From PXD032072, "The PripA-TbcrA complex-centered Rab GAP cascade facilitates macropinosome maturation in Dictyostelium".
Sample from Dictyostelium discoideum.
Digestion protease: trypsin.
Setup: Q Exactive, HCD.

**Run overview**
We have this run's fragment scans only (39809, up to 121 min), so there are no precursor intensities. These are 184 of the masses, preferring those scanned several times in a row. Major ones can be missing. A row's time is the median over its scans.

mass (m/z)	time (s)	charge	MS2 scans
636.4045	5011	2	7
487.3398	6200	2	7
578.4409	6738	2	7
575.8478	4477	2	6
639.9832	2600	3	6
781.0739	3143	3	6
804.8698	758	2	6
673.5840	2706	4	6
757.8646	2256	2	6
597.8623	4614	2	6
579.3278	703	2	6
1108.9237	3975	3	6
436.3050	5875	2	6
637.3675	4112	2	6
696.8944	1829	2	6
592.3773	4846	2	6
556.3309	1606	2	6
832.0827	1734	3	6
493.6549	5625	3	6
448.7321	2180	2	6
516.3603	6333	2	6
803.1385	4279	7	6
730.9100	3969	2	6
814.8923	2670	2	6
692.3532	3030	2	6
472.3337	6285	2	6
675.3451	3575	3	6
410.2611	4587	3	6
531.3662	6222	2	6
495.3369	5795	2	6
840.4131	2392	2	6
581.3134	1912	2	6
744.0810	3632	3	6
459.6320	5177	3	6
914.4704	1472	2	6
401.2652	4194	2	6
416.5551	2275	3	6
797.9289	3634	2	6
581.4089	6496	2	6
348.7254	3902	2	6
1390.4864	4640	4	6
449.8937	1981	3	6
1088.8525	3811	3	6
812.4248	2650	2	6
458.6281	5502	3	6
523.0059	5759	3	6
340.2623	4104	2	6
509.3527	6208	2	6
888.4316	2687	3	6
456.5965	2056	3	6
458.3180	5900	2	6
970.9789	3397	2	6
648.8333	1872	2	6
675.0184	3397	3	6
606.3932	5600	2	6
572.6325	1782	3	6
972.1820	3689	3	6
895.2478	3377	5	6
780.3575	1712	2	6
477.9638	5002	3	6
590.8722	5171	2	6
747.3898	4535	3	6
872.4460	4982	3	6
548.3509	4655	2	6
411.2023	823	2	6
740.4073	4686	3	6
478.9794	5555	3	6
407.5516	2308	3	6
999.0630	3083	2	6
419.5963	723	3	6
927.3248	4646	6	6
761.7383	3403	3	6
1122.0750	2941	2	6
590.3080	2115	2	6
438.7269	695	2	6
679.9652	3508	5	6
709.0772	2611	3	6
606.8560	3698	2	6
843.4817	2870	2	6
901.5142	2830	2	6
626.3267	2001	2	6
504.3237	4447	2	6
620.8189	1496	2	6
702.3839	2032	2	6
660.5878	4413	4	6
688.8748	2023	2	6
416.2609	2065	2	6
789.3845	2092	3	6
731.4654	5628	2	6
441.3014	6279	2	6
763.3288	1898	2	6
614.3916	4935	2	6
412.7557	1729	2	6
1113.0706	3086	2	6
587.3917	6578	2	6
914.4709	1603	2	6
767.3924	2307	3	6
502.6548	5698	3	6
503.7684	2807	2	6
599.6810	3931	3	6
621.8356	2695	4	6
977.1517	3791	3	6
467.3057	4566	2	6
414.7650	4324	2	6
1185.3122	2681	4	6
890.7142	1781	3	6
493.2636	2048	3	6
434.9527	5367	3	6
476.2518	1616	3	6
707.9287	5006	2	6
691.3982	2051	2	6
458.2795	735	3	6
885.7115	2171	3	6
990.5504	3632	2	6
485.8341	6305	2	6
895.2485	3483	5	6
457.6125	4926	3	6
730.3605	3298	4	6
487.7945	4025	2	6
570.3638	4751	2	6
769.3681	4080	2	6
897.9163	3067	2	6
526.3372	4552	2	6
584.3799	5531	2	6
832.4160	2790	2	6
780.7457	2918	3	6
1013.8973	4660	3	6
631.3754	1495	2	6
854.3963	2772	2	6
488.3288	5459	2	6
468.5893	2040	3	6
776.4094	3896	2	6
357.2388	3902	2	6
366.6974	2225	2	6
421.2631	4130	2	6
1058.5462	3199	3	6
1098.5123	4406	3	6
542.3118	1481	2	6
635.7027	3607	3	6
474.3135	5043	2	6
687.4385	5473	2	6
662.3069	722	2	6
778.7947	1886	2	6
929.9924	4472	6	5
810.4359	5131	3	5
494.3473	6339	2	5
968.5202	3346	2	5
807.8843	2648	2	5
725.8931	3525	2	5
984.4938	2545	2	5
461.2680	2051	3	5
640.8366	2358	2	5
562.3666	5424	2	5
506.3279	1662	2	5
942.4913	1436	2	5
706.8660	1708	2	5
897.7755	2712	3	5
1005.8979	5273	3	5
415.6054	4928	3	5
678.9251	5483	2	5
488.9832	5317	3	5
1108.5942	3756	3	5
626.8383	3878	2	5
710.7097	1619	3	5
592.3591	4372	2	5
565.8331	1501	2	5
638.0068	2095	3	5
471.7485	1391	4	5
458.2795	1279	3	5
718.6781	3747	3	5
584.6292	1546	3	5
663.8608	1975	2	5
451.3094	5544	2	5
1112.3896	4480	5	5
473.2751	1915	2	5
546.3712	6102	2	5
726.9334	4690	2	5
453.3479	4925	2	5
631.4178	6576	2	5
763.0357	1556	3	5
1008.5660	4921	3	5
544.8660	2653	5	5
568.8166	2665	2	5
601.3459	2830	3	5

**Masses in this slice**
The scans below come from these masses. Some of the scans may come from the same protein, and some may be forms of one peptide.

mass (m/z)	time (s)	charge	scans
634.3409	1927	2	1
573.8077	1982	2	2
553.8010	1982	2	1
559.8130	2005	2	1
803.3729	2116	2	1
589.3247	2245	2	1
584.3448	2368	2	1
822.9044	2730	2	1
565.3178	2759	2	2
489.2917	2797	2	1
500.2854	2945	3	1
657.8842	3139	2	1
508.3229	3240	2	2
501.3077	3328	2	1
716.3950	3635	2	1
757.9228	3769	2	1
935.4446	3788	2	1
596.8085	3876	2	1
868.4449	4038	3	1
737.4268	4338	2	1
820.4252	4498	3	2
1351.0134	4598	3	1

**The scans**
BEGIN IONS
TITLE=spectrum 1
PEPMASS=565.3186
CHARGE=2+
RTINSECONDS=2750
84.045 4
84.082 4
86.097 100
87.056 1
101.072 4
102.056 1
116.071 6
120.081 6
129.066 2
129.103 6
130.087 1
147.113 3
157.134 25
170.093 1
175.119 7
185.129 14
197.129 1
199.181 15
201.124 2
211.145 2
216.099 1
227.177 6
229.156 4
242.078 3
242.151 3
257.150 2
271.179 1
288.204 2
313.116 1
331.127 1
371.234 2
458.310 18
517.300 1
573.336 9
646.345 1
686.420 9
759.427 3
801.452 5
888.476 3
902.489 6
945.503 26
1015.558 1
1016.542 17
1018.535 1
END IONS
Proposed peptides:
1. IAGSDIDGILR: 99%
Matched peaks: 175.12: y1+; 288.20: y2+; 458.31: y4+; 573.34: y5+; 686.42: y6+; 801.45: y7+; 888.48: y8+; 945.50: y9+; 1016.54: y10+; 185.13: b2+; 242.15: b3+; 271.18: y2-NH3+; 157.13: a2+; 101.07: int. AG-CO; 129.07: int. AG; 199.18: int. IL-CO; 216.10: int. AGS; 227.18: int. IL; 331.13: int. AGSD; 86.10: imm L/I

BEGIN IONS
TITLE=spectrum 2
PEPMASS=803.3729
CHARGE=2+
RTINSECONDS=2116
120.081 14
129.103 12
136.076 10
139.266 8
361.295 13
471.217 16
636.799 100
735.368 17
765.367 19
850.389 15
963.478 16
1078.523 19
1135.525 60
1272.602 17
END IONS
Proposed peptides:
1. WFHGDLDTTEAASR: 90%
Matched peaks: 735.37: y7+; 850.39: y8+; 963.48: y9+; 1135.53: y11+; 1272.60: y12+; 636.80: y12++; 471.22: b3+; 120.08: imm F

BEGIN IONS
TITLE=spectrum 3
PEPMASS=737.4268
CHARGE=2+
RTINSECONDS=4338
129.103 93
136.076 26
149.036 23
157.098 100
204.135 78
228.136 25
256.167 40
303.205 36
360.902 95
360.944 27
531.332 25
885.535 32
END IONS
Proposed peptides:
1. VGVADFELLNLVGK: 90%
Matched peaks: 204.14: y2+; 303.21: y3+; 885.54: y8+; 157.10: b2+; 256.17: b3+; 129.10: a2+; 228.14: int. LN

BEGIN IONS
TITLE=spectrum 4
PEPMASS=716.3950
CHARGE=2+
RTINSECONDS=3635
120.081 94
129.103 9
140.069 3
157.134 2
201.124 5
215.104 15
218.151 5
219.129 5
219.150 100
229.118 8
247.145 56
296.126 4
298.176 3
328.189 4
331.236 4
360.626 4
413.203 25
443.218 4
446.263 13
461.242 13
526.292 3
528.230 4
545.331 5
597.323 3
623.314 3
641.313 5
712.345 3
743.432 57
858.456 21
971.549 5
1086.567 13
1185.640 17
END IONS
Proposed peptides:
1. FVVDIDPTVDIAK: 99%
Matched peaks: 218.15: y2+; 331.24: y3+; 446.26: y4+; 545.33: y5+; 743.43: y7+; 858.46: y8+; 971.55: y9+; 1086.57: y10+; 1185.64: y11+; 247.15: b2+; 461.24: b4+; 129.10: y1-H2O+; 201.12: y2-NH3+; 219.15: a2+; 215.10: int. VD; 229.12: int. DI; 298.18: int. PTV; 328.19: int. VDI; 413.20: int. DPTV; 443.22: int. VDID; 526.29: int. PTVDI; 597.32: int. PTVDIA; 120.08: imm F

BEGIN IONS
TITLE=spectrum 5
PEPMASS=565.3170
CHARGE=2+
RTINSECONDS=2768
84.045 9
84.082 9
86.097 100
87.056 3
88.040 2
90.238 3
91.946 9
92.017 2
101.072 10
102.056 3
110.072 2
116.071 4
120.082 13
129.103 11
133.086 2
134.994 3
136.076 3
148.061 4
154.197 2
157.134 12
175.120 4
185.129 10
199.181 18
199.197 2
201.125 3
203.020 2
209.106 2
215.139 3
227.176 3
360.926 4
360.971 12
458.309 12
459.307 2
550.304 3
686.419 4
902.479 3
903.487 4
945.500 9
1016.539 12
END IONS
Same precursor as scan 1 and at about the same time. The peaks in common include that scan's b2+, y1+, y4+, y6+, y9+ and y10+.
Proposed peptides:
1. IAGSDIDGILR: 99%
Matched peaks: 175.12: y1+; 458.31: y4+; 686.42: y6+; 945.50: y9+; 1016.54: y10+; 185.13: b2+; 157.13: a2+; 199.18: int. IL-CO; 227.18: int. IL; 86.10: imm L/I; 88.04: imm D

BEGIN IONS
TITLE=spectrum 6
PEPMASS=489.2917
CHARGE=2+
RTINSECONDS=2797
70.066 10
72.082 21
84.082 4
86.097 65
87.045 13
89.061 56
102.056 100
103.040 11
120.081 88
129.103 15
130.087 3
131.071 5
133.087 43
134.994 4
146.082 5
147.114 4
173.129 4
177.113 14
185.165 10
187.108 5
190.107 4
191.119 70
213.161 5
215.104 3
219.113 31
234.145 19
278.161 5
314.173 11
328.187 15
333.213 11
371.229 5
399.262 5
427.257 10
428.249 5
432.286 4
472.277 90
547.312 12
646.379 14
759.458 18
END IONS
Proposed peptides:
1. AFLVDVVSK: 99%
Matched peaks: 147.11: y1+; 234.15: y2+; 333.21: y3+; 432.29: y4+; 547.31: y5+; 646.38: y6+; 759.46: y7+; 219.11: b2+; 129.10: y1-H2O+; 130.09: y1-NH3+; 371.23: y7-H2O++; 191.12: a2+; 185.17: int. LV-CO; 187.11: int. VS; 213.16: int. LV; 215.10: int. VD; 314.17: int. VDV; 328.19: int. LVD; 427.26: int. LVDV; 72.08: imm V; 84.08: imm K-NH3; 86.10: imm L/I; 120.08: imm F

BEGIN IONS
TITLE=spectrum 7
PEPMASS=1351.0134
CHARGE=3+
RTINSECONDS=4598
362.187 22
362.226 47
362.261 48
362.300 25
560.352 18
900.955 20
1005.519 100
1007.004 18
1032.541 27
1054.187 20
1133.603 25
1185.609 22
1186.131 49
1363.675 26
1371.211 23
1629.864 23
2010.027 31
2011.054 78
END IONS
Proposed peptides:
1. TSQNSEFMNSLAELQGFGVPLEGLHTETGPGVYEAAIR isolated at M+1: 45%
Matched peaks: 1032.54: y10+; 1133.60: y11+; 1363.68: y13+; 2010.03: y19+; 1005.52: y19++; 1185.61: y23++

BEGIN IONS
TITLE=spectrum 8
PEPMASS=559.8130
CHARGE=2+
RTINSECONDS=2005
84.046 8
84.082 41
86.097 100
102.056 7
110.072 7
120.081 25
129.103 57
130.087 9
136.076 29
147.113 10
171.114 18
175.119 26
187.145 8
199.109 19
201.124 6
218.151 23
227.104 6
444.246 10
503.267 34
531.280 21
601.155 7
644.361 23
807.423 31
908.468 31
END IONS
Proposed peptides:
1. IPTYISPEAK: 99%
Matched peaks: 147.11: y1+; 218.15: y2+; 444.25: y4+; 531.28: y5+; 644.36: y6+; 807.42: y7+; 908.47: y8+; 503.27: y9++; 129.10: y1-H2O+; 130.09: y1-NH3+; 201.12: y2-NH3+; 171.11: int. PT-CO; 199.11: int. PT; 227.10: int. PE; 84.05: imm E-H2O; 84.08: imm K-NH3; 86.10: imm L/I; 102.06: imm E; 136.08: imm Y

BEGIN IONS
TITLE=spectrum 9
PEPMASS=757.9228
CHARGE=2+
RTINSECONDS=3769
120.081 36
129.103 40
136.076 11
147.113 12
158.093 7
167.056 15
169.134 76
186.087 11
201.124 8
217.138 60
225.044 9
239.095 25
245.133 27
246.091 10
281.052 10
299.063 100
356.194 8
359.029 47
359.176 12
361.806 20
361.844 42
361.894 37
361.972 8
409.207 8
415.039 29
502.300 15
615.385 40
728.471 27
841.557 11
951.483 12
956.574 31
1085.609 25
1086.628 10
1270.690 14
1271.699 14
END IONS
Proposed peptides:
1. LMNAEDLILNQIK: 99%
Matched peaks: 147.11: y1+; 502.30: y4+; 615.39: y5+; 728.47: y6+; 841.56: y7+; 956.57: y8+; 1085.61: y9+; 1270.69: y11+; 245.13: b2+; 359.18: b3+; 129.10: y1-H2O+; 217.14: a2+; 356.19: int. LNQ; 1271.70: y11+ isotope

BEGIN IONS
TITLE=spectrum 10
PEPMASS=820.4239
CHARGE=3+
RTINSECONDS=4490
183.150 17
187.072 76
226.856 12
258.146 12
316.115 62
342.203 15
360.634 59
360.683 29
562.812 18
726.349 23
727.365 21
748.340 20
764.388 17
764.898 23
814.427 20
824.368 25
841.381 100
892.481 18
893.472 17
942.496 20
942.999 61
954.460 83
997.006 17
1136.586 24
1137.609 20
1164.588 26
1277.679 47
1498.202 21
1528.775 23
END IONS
Proposed peptides: not identified

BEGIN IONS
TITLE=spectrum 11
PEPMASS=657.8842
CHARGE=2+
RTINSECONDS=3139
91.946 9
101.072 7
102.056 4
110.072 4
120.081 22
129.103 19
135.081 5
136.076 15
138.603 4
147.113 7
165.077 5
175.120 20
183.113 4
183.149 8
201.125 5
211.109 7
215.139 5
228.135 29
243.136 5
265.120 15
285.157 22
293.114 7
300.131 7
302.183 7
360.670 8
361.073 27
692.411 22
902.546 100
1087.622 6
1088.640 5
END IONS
Proposed peptides:
1. LNGQPIGSFLIR: 90%
Matched peaks: 175.12: y1+; 692.41: y6+; 902.55: y8+; 1087.62: y10+; 228.14: b2+; 285.16: b3+; 211.11: b2-NH3+; 300.13: int. NGQ; 101.07: imm Q; 120.08: imm F

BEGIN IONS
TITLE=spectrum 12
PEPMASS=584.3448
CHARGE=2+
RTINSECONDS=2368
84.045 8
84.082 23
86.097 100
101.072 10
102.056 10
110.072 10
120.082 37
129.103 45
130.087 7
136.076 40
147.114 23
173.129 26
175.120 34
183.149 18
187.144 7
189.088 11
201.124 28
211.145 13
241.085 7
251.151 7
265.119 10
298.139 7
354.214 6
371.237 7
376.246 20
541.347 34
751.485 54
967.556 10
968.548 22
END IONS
Proposed peptides:
1. VTDTPIAVPVR: 99%
Matched peaks: 175.12: y1+; 371.24: y3+; 541.35: y5+; 751.49: y7+; 376.25: y7++; 967.56: y9+; 201.12: b2+; 354.21: y3-NH3+; 298.14: b3-H2O+; 173.13: a2+; 183.15: int. PI-CO; 211.15: int. PI; 86.10: imm L/I

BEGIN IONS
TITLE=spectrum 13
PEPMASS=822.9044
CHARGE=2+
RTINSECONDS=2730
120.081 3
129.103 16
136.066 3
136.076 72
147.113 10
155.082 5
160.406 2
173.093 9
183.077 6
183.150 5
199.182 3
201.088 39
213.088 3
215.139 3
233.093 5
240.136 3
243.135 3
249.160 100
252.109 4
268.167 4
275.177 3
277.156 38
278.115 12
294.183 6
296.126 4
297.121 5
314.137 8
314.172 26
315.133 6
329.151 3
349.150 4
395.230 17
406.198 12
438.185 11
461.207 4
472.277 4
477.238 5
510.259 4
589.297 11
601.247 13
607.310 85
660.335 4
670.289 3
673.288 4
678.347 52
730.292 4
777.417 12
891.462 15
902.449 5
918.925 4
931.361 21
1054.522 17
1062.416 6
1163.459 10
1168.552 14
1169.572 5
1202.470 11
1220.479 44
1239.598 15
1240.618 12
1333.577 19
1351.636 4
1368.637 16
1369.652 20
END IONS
Proposed peptides:
1. YIEANYNVAPDTFK: 99%
Matched peaks: 147.11: y1+; 294.18: y2+; 395.23: y3+; 510.26: y4+; 607.31: y5+; 678.35: y6+; 777.42: y7+; 891.46: y8+; 1054.52: y9+; 1239.60: y11+; 1368.64: y12+; 277.16: b2+; 406.20: b3+; 477.24: b4+; 1351.64: b12+; 129.10: y1-H2O+; 589.30: y5-H2O+; 660.34: y6-H2O+; 249.16: a2+; 173.09: int. EA-CO; 183.08: int. EA-H2O; 201.09: int. EA; 213.09: int. PD; 215.14: int. IE-CO; 243.14: int. IE; 268.17: int. VAP; 278.12: int. NY; 296.13: int. PDT-H2O; 297.12: int. EAN-H2O; 314.14: int. PDT; 314.17: int. IEA; 315.13: int. EAN; 349.15: int. ANY; 461.21: int. PDTF; 120.08: imm F; 136.08: imm Y

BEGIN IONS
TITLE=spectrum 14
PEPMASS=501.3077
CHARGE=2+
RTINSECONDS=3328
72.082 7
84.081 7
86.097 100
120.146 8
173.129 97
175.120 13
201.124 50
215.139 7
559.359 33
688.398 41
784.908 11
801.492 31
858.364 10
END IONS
Proposed peptides:
1. SLLEGLLTR: 99%
Matched peaks: 175.12: y1+; 559.36: y5+; 688.40: y6+; 801.49: y7+; 201.12: b2+; 173.13: a2+; 215.14: int. LT; 86.10: imm L/I

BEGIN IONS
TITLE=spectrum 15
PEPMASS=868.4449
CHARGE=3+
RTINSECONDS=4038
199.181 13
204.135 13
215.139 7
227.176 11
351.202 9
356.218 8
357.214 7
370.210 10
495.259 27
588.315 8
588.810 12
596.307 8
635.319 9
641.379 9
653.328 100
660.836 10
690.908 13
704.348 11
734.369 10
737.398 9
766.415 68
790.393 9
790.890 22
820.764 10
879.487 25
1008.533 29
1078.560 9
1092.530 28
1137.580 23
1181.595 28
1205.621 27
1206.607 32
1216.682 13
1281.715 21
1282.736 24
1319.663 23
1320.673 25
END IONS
Proposed peptides:
1. SGPPEIRPEEINFEELIGTGSFGK: 99%
Matched peaks: 204.14: y2+; 351.20: y3+; 495.26: y5+; 596.31: y6+; 653.33: y7+; 766.42: y8+; 879.49: y9+; 1008.53: y10+; 1137.58: y11+; 1181.60: y21++; 737.40: b7+; 1092.53: b10+; 1205.62: b11+; 1319.66: b12+; 635.32: y7-H2O+; 199.18: int. LI-CO; 227.18: int. LI; 356.22: int. ELI; 1320.67: b12+ isotope

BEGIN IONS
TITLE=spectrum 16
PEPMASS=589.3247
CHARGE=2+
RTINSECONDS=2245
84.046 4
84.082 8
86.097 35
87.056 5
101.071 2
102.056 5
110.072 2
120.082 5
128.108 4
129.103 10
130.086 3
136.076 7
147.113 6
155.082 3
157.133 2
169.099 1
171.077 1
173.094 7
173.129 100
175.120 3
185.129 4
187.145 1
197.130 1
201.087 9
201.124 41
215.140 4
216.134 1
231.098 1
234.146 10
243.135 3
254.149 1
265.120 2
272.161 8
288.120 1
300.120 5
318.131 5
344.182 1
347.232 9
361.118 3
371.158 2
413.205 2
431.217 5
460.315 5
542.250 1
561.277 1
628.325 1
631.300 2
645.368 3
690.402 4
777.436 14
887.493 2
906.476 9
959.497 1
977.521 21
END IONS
Proposed peptides:
1. SLAESTELLSK: 99%
Matched peaks: 147.11: y1+; 234.15: y2+; 347.23: y3+; 460.32: y4+; 690.40: y6+; 777.44: y7+; 906.48: y8+; 977.52: y9+; 201.12: b2+; 272.16: b3+; 129.10: y1-H2O+; 130.09: y1-NH3+; 216.13: y2-H2O+; 959.50: y9-H2O+; 254.15: b3-H2O+; 173.13: a2+; 157.13: int. LA-CO; 173.09: int. AE-CO; 185.13: int. LA; 201.09: int. AE; 215.14: int. EL-CO; 231.10: int. TE; 243.14: int. EL; 288.12: int. AES; 300.12: int. EST-H2O; 318.13: int. EST; 344.18: int. TEL; 431.22: int. STEL; 84.05: imm E-H2O; 84.08: imm K-NH3; 86.10: imm L/I; 102.06: imm E

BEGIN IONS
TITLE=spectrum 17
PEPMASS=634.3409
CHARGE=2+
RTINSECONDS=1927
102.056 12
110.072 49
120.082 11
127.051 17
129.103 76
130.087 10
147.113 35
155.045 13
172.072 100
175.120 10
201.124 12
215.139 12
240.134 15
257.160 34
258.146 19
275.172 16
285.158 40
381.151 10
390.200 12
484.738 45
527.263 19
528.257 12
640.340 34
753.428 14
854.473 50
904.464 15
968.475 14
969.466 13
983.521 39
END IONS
Proposed peptides:
1. GNLETLLHDQK: 99%
Matched peaks: 147.11: y1+; 275.17: y2+; 390.20: y3+; 527.26: y4+; 640.34: y5+; 753.43: y6+; 854.47: y7+; 983.52: y8+; 172.07: b2+; 285.16: b3+; 129.10: y1-H2O+; 130.09: y1-NH3+; 258.15: y2-NH3+; 155.05: b2-NH3+; 257.16: a3+; 215.14: int. TL; 381.15: int. HDQ; 102.06: imm E; 110.07: imm H

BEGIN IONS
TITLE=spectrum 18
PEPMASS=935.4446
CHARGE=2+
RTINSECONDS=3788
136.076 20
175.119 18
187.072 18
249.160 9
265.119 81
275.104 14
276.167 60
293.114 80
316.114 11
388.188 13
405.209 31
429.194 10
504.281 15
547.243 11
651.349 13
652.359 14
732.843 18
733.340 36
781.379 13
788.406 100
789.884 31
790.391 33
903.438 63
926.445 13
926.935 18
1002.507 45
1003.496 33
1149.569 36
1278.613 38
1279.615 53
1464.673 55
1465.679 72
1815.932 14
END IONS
Proposed peptides:
1. EYLGEEFVDHFVETR: 99%
Matched peaks: 175.12: y1+; 276.17: y2+; 405.21: y3+; 504.28: y4+; 651.35: y5+; 788.41: y6+; 903.44: y7+; 1002.51: y8+; 1149.57: y9+; 1278.61: y10+; 1464.67: y12+; 732.84: y12++; 293.11: b2+; 1465.68: b12+; 733.34: b12++; 275.10: b2-H2O+; 388.19: b3-H2O+; 265.12: a2+; 926.45: parent-H2O++; 926.94: parent-NH3++; 187.07: int. GE; 316.11: int. GEE; 136.08: imm Y; 1279.62: y10+ isotope

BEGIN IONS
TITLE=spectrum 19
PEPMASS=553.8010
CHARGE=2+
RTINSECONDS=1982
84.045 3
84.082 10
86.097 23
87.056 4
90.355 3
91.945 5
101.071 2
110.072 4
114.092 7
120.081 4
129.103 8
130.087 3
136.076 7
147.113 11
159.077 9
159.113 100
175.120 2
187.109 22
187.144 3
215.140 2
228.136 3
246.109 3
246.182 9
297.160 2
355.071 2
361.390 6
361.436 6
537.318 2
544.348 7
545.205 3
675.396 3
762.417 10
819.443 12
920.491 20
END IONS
Proposed peptides:
1. SVTGSMANIVK: 99%
Matched peaks: 147.11: y1+; 246.18: y2+; 544.35: y5+; 762.42: y7+; 819.44: y8+; 920.49: y9+; 187.11: b2+; 129.10: y1-H2O+; 130.09: y1-NH3+; 159.11: a2+; 159.08: int. TG; 228.14: int. NI; 246.11: int. TGS; 84.08: imm K-NH3; 86.10: imm L/I; 87.06: imm N

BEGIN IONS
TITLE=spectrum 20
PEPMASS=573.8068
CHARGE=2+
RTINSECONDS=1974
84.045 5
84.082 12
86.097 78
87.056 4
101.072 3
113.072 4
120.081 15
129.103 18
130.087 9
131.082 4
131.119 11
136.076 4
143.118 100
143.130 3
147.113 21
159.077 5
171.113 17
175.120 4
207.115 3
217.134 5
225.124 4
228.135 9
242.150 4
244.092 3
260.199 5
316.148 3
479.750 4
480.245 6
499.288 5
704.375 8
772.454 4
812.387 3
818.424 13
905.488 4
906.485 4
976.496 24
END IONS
Proposed peptides:
1. GIGTNESDLIK: 99%
Matched peaks: 147.11: y1+; 260.20: y2+; 818.42: y7+; 976.50: y9+; 171.11: b2+; 228.14: b3+; 129.10: y1-H2O+; 130.09: y1-NH3+; 479.75: y9-H2O++; 480.25: y9-NH3++; 143.12: a2+; 131.08: int. GT-CO; 159.08: int. GT; 244.09: int. NE; 84.05: imm E-H2O; 84.08: imm K-NH3; 86.10: imm L/I; 87.06: imm N

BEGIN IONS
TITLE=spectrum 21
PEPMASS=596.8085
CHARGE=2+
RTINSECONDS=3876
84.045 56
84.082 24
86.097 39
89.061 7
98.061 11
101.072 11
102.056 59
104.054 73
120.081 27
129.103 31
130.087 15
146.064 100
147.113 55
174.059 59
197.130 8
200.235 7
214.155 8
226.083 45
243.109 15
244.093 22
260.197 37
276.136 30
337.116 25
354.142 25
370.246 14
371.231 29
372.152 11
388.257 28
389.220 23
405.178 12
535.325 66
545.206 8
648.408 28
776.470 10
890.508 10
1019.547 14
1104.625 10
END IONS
Proposed peptides:
1. (ac)-MENQLFQLK: 99%
Matched peaks: 147.11: y1+; 260.20: y2+; 388.26: y3+; 535.33: y4+; 648.41: y5+; 776.47: y6+; 890.51: y7+; 1019.55: y8+; 174.06: b1+; 545.21: b4+; 129.10: y1-H2O+; 130.09: y1-NH3+; 370.25: y3-H2O+; 371.23: y3-NH3+; 146.06: a1+; 226.08: int. EN-H2O; 243.11: int. NQ; 244.09: int. EN; 276.14: int. FQ; 354.14: int. ENQ-H2O; 372.15: int. ENQ; 389.22: int. QLF; 84.05: imm E-H2O; 84.08: imm K-NH3; 86.10: imm L/I; 101.07: imm Q; 102.06: imm E; 104.05: imm M; 120.08: imm F

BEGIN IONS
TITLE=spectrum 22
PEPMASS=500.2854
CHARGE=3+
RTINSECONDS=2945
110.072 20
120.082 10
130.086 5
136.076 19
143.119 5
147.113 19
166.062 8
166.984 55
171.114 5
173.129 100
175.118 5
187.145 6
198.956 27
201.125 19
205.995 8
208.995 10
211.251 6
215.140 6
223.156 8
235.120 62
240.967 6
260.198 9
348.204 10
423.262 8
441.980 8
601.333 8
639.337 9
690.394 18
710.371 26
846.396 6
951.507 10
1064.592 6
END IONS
Proposed peptides:
1. SLPHIAAVASEYIK: 99%
Matched peaks: 147.11: y1+; 260.20: y2+; 423.26: y3+; 639.34: y5+; 710.37: y6+; 951.51: y9+; 1064.59: y10+; 601.33: y11++; 201.13: b2+; 690.39: b7+; 130.09: y1-NH3+; 173.13: a2+; 143.12: int. AV-CO; 171.11: int. AV; 235.12: int. PH; 348.20: int. LPH; 110.07: imm H; 136.08: imm Y

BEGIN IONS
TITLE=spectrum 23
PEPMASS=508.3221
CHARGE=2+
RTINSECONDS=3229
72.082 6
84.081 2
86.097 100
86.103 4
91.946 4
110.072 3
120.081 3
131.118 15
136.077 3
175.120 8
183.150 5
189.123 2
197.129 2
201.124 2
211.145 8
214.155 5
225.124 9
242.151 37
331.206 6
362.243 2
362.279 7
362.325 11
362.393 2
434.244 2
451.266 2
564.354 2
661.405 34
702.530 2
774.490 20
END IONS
Proposed peptides:
1. IQLPLYLR: 99%
Matched peaks: 175.12: y1+; 451.27: y3+; 564.35: y4+; 661.41: y5+; 331.21: y5++; 774.49: y6+; 242.15: b2+; 434.24: y3-NH3+; 225.12: b2-NH3+; 214.16: a2+; 183.15: int. LP-CO; 211.15: int. LP; 86.10: imm L/I; 136.08: imm Y

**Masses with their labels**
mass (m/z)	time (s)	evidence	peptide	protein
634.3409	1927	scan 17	GNLETLLHDQK	shkC
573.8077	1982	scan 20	GIGTNESDLIK	nxnA
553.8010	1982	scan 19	SVTGSMANIVK	chmp1
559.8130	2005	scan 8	IPTYISPEAK	pkgB
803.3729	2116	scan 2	WFHGDLDTTEAASR	shkC
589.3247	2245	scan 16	SLAESTELLSK	glnA2
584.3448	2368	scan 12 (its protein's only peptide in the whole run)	VTDTPIAVPVR	wdr12 (rests on one peptide)
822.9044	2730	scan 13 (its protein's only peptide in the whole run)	YIEANYNVAPDTFK	H1 (rests on one peptide)
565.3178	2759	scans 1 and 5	IAGSDIDGILR	glnA2
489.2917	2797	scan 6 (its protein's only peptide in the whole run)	AFLVDVVSK	ragC (rests on one peptide)
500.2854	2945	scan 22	SLPHIAAVASEYIK	nxnA
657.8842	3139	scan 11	LNGQPIGSFLIR	shkC
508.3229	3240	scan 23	IQLPLYLR	shkC
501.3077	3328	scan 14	SLLEGLLTR	pkgB
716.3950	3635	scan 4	FVVDIDPTVDIAK	psmC5
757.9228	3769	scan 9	LMNAEDLILNQIK	glnA2
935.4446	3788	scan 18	EYLGEEFVDHFVETR	glnA2
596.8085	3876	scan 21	(ac)-MENQLFQLK	chmp1
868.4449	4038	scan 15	SGPPEIRPEEINFEELIGTGSFGK	shkC
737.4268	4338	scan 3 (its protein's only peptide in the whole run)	VGVADFELLNLVGK	pkbA (rests on one peptide)
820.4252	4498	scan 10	unlabelled	-
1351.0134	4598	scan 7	TSQNSEFMNSLAELQGFGVPLEGLHTETGPGVYEAAIR isolated at M+1 (only a guess)	glnA2, if the peptide is right

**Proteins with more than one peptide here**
- Scans 1, 5, 9, 16 and 18: 4 peptides of Type-1 glutamine synthetase 2 (glnA2, P0C7B6). These scans cover residues 67-79, 88-98, 468-478 and 484-498 of its 521 residues. Scan 7 may belong here too.
- Scans 2, 11, 15, 17 and 23: 5 peptides of Dual specificity protein kinase shkC (shkC, Q54Y55). These scans cover residues 14-37, 104-122 and 396-421 of its 506 residues.
- Scans 8 and 14: 2 peptides of Protein kinase 2 (pkgB, P28178). These scans cover residues 369-387 of its 479 residues.
- Scans 19 and 21: 2 peptides of Charged multivesicular body protein 1 (chmp1, O96552). These scans cover residues 1-9 and 84-94 of its 192 residues.
- Scans 20 and 22: 2 peptides of Annexin A7 (nxnA, P24639). These scans cover residues 176-186 and 347-360 of its 462 residues.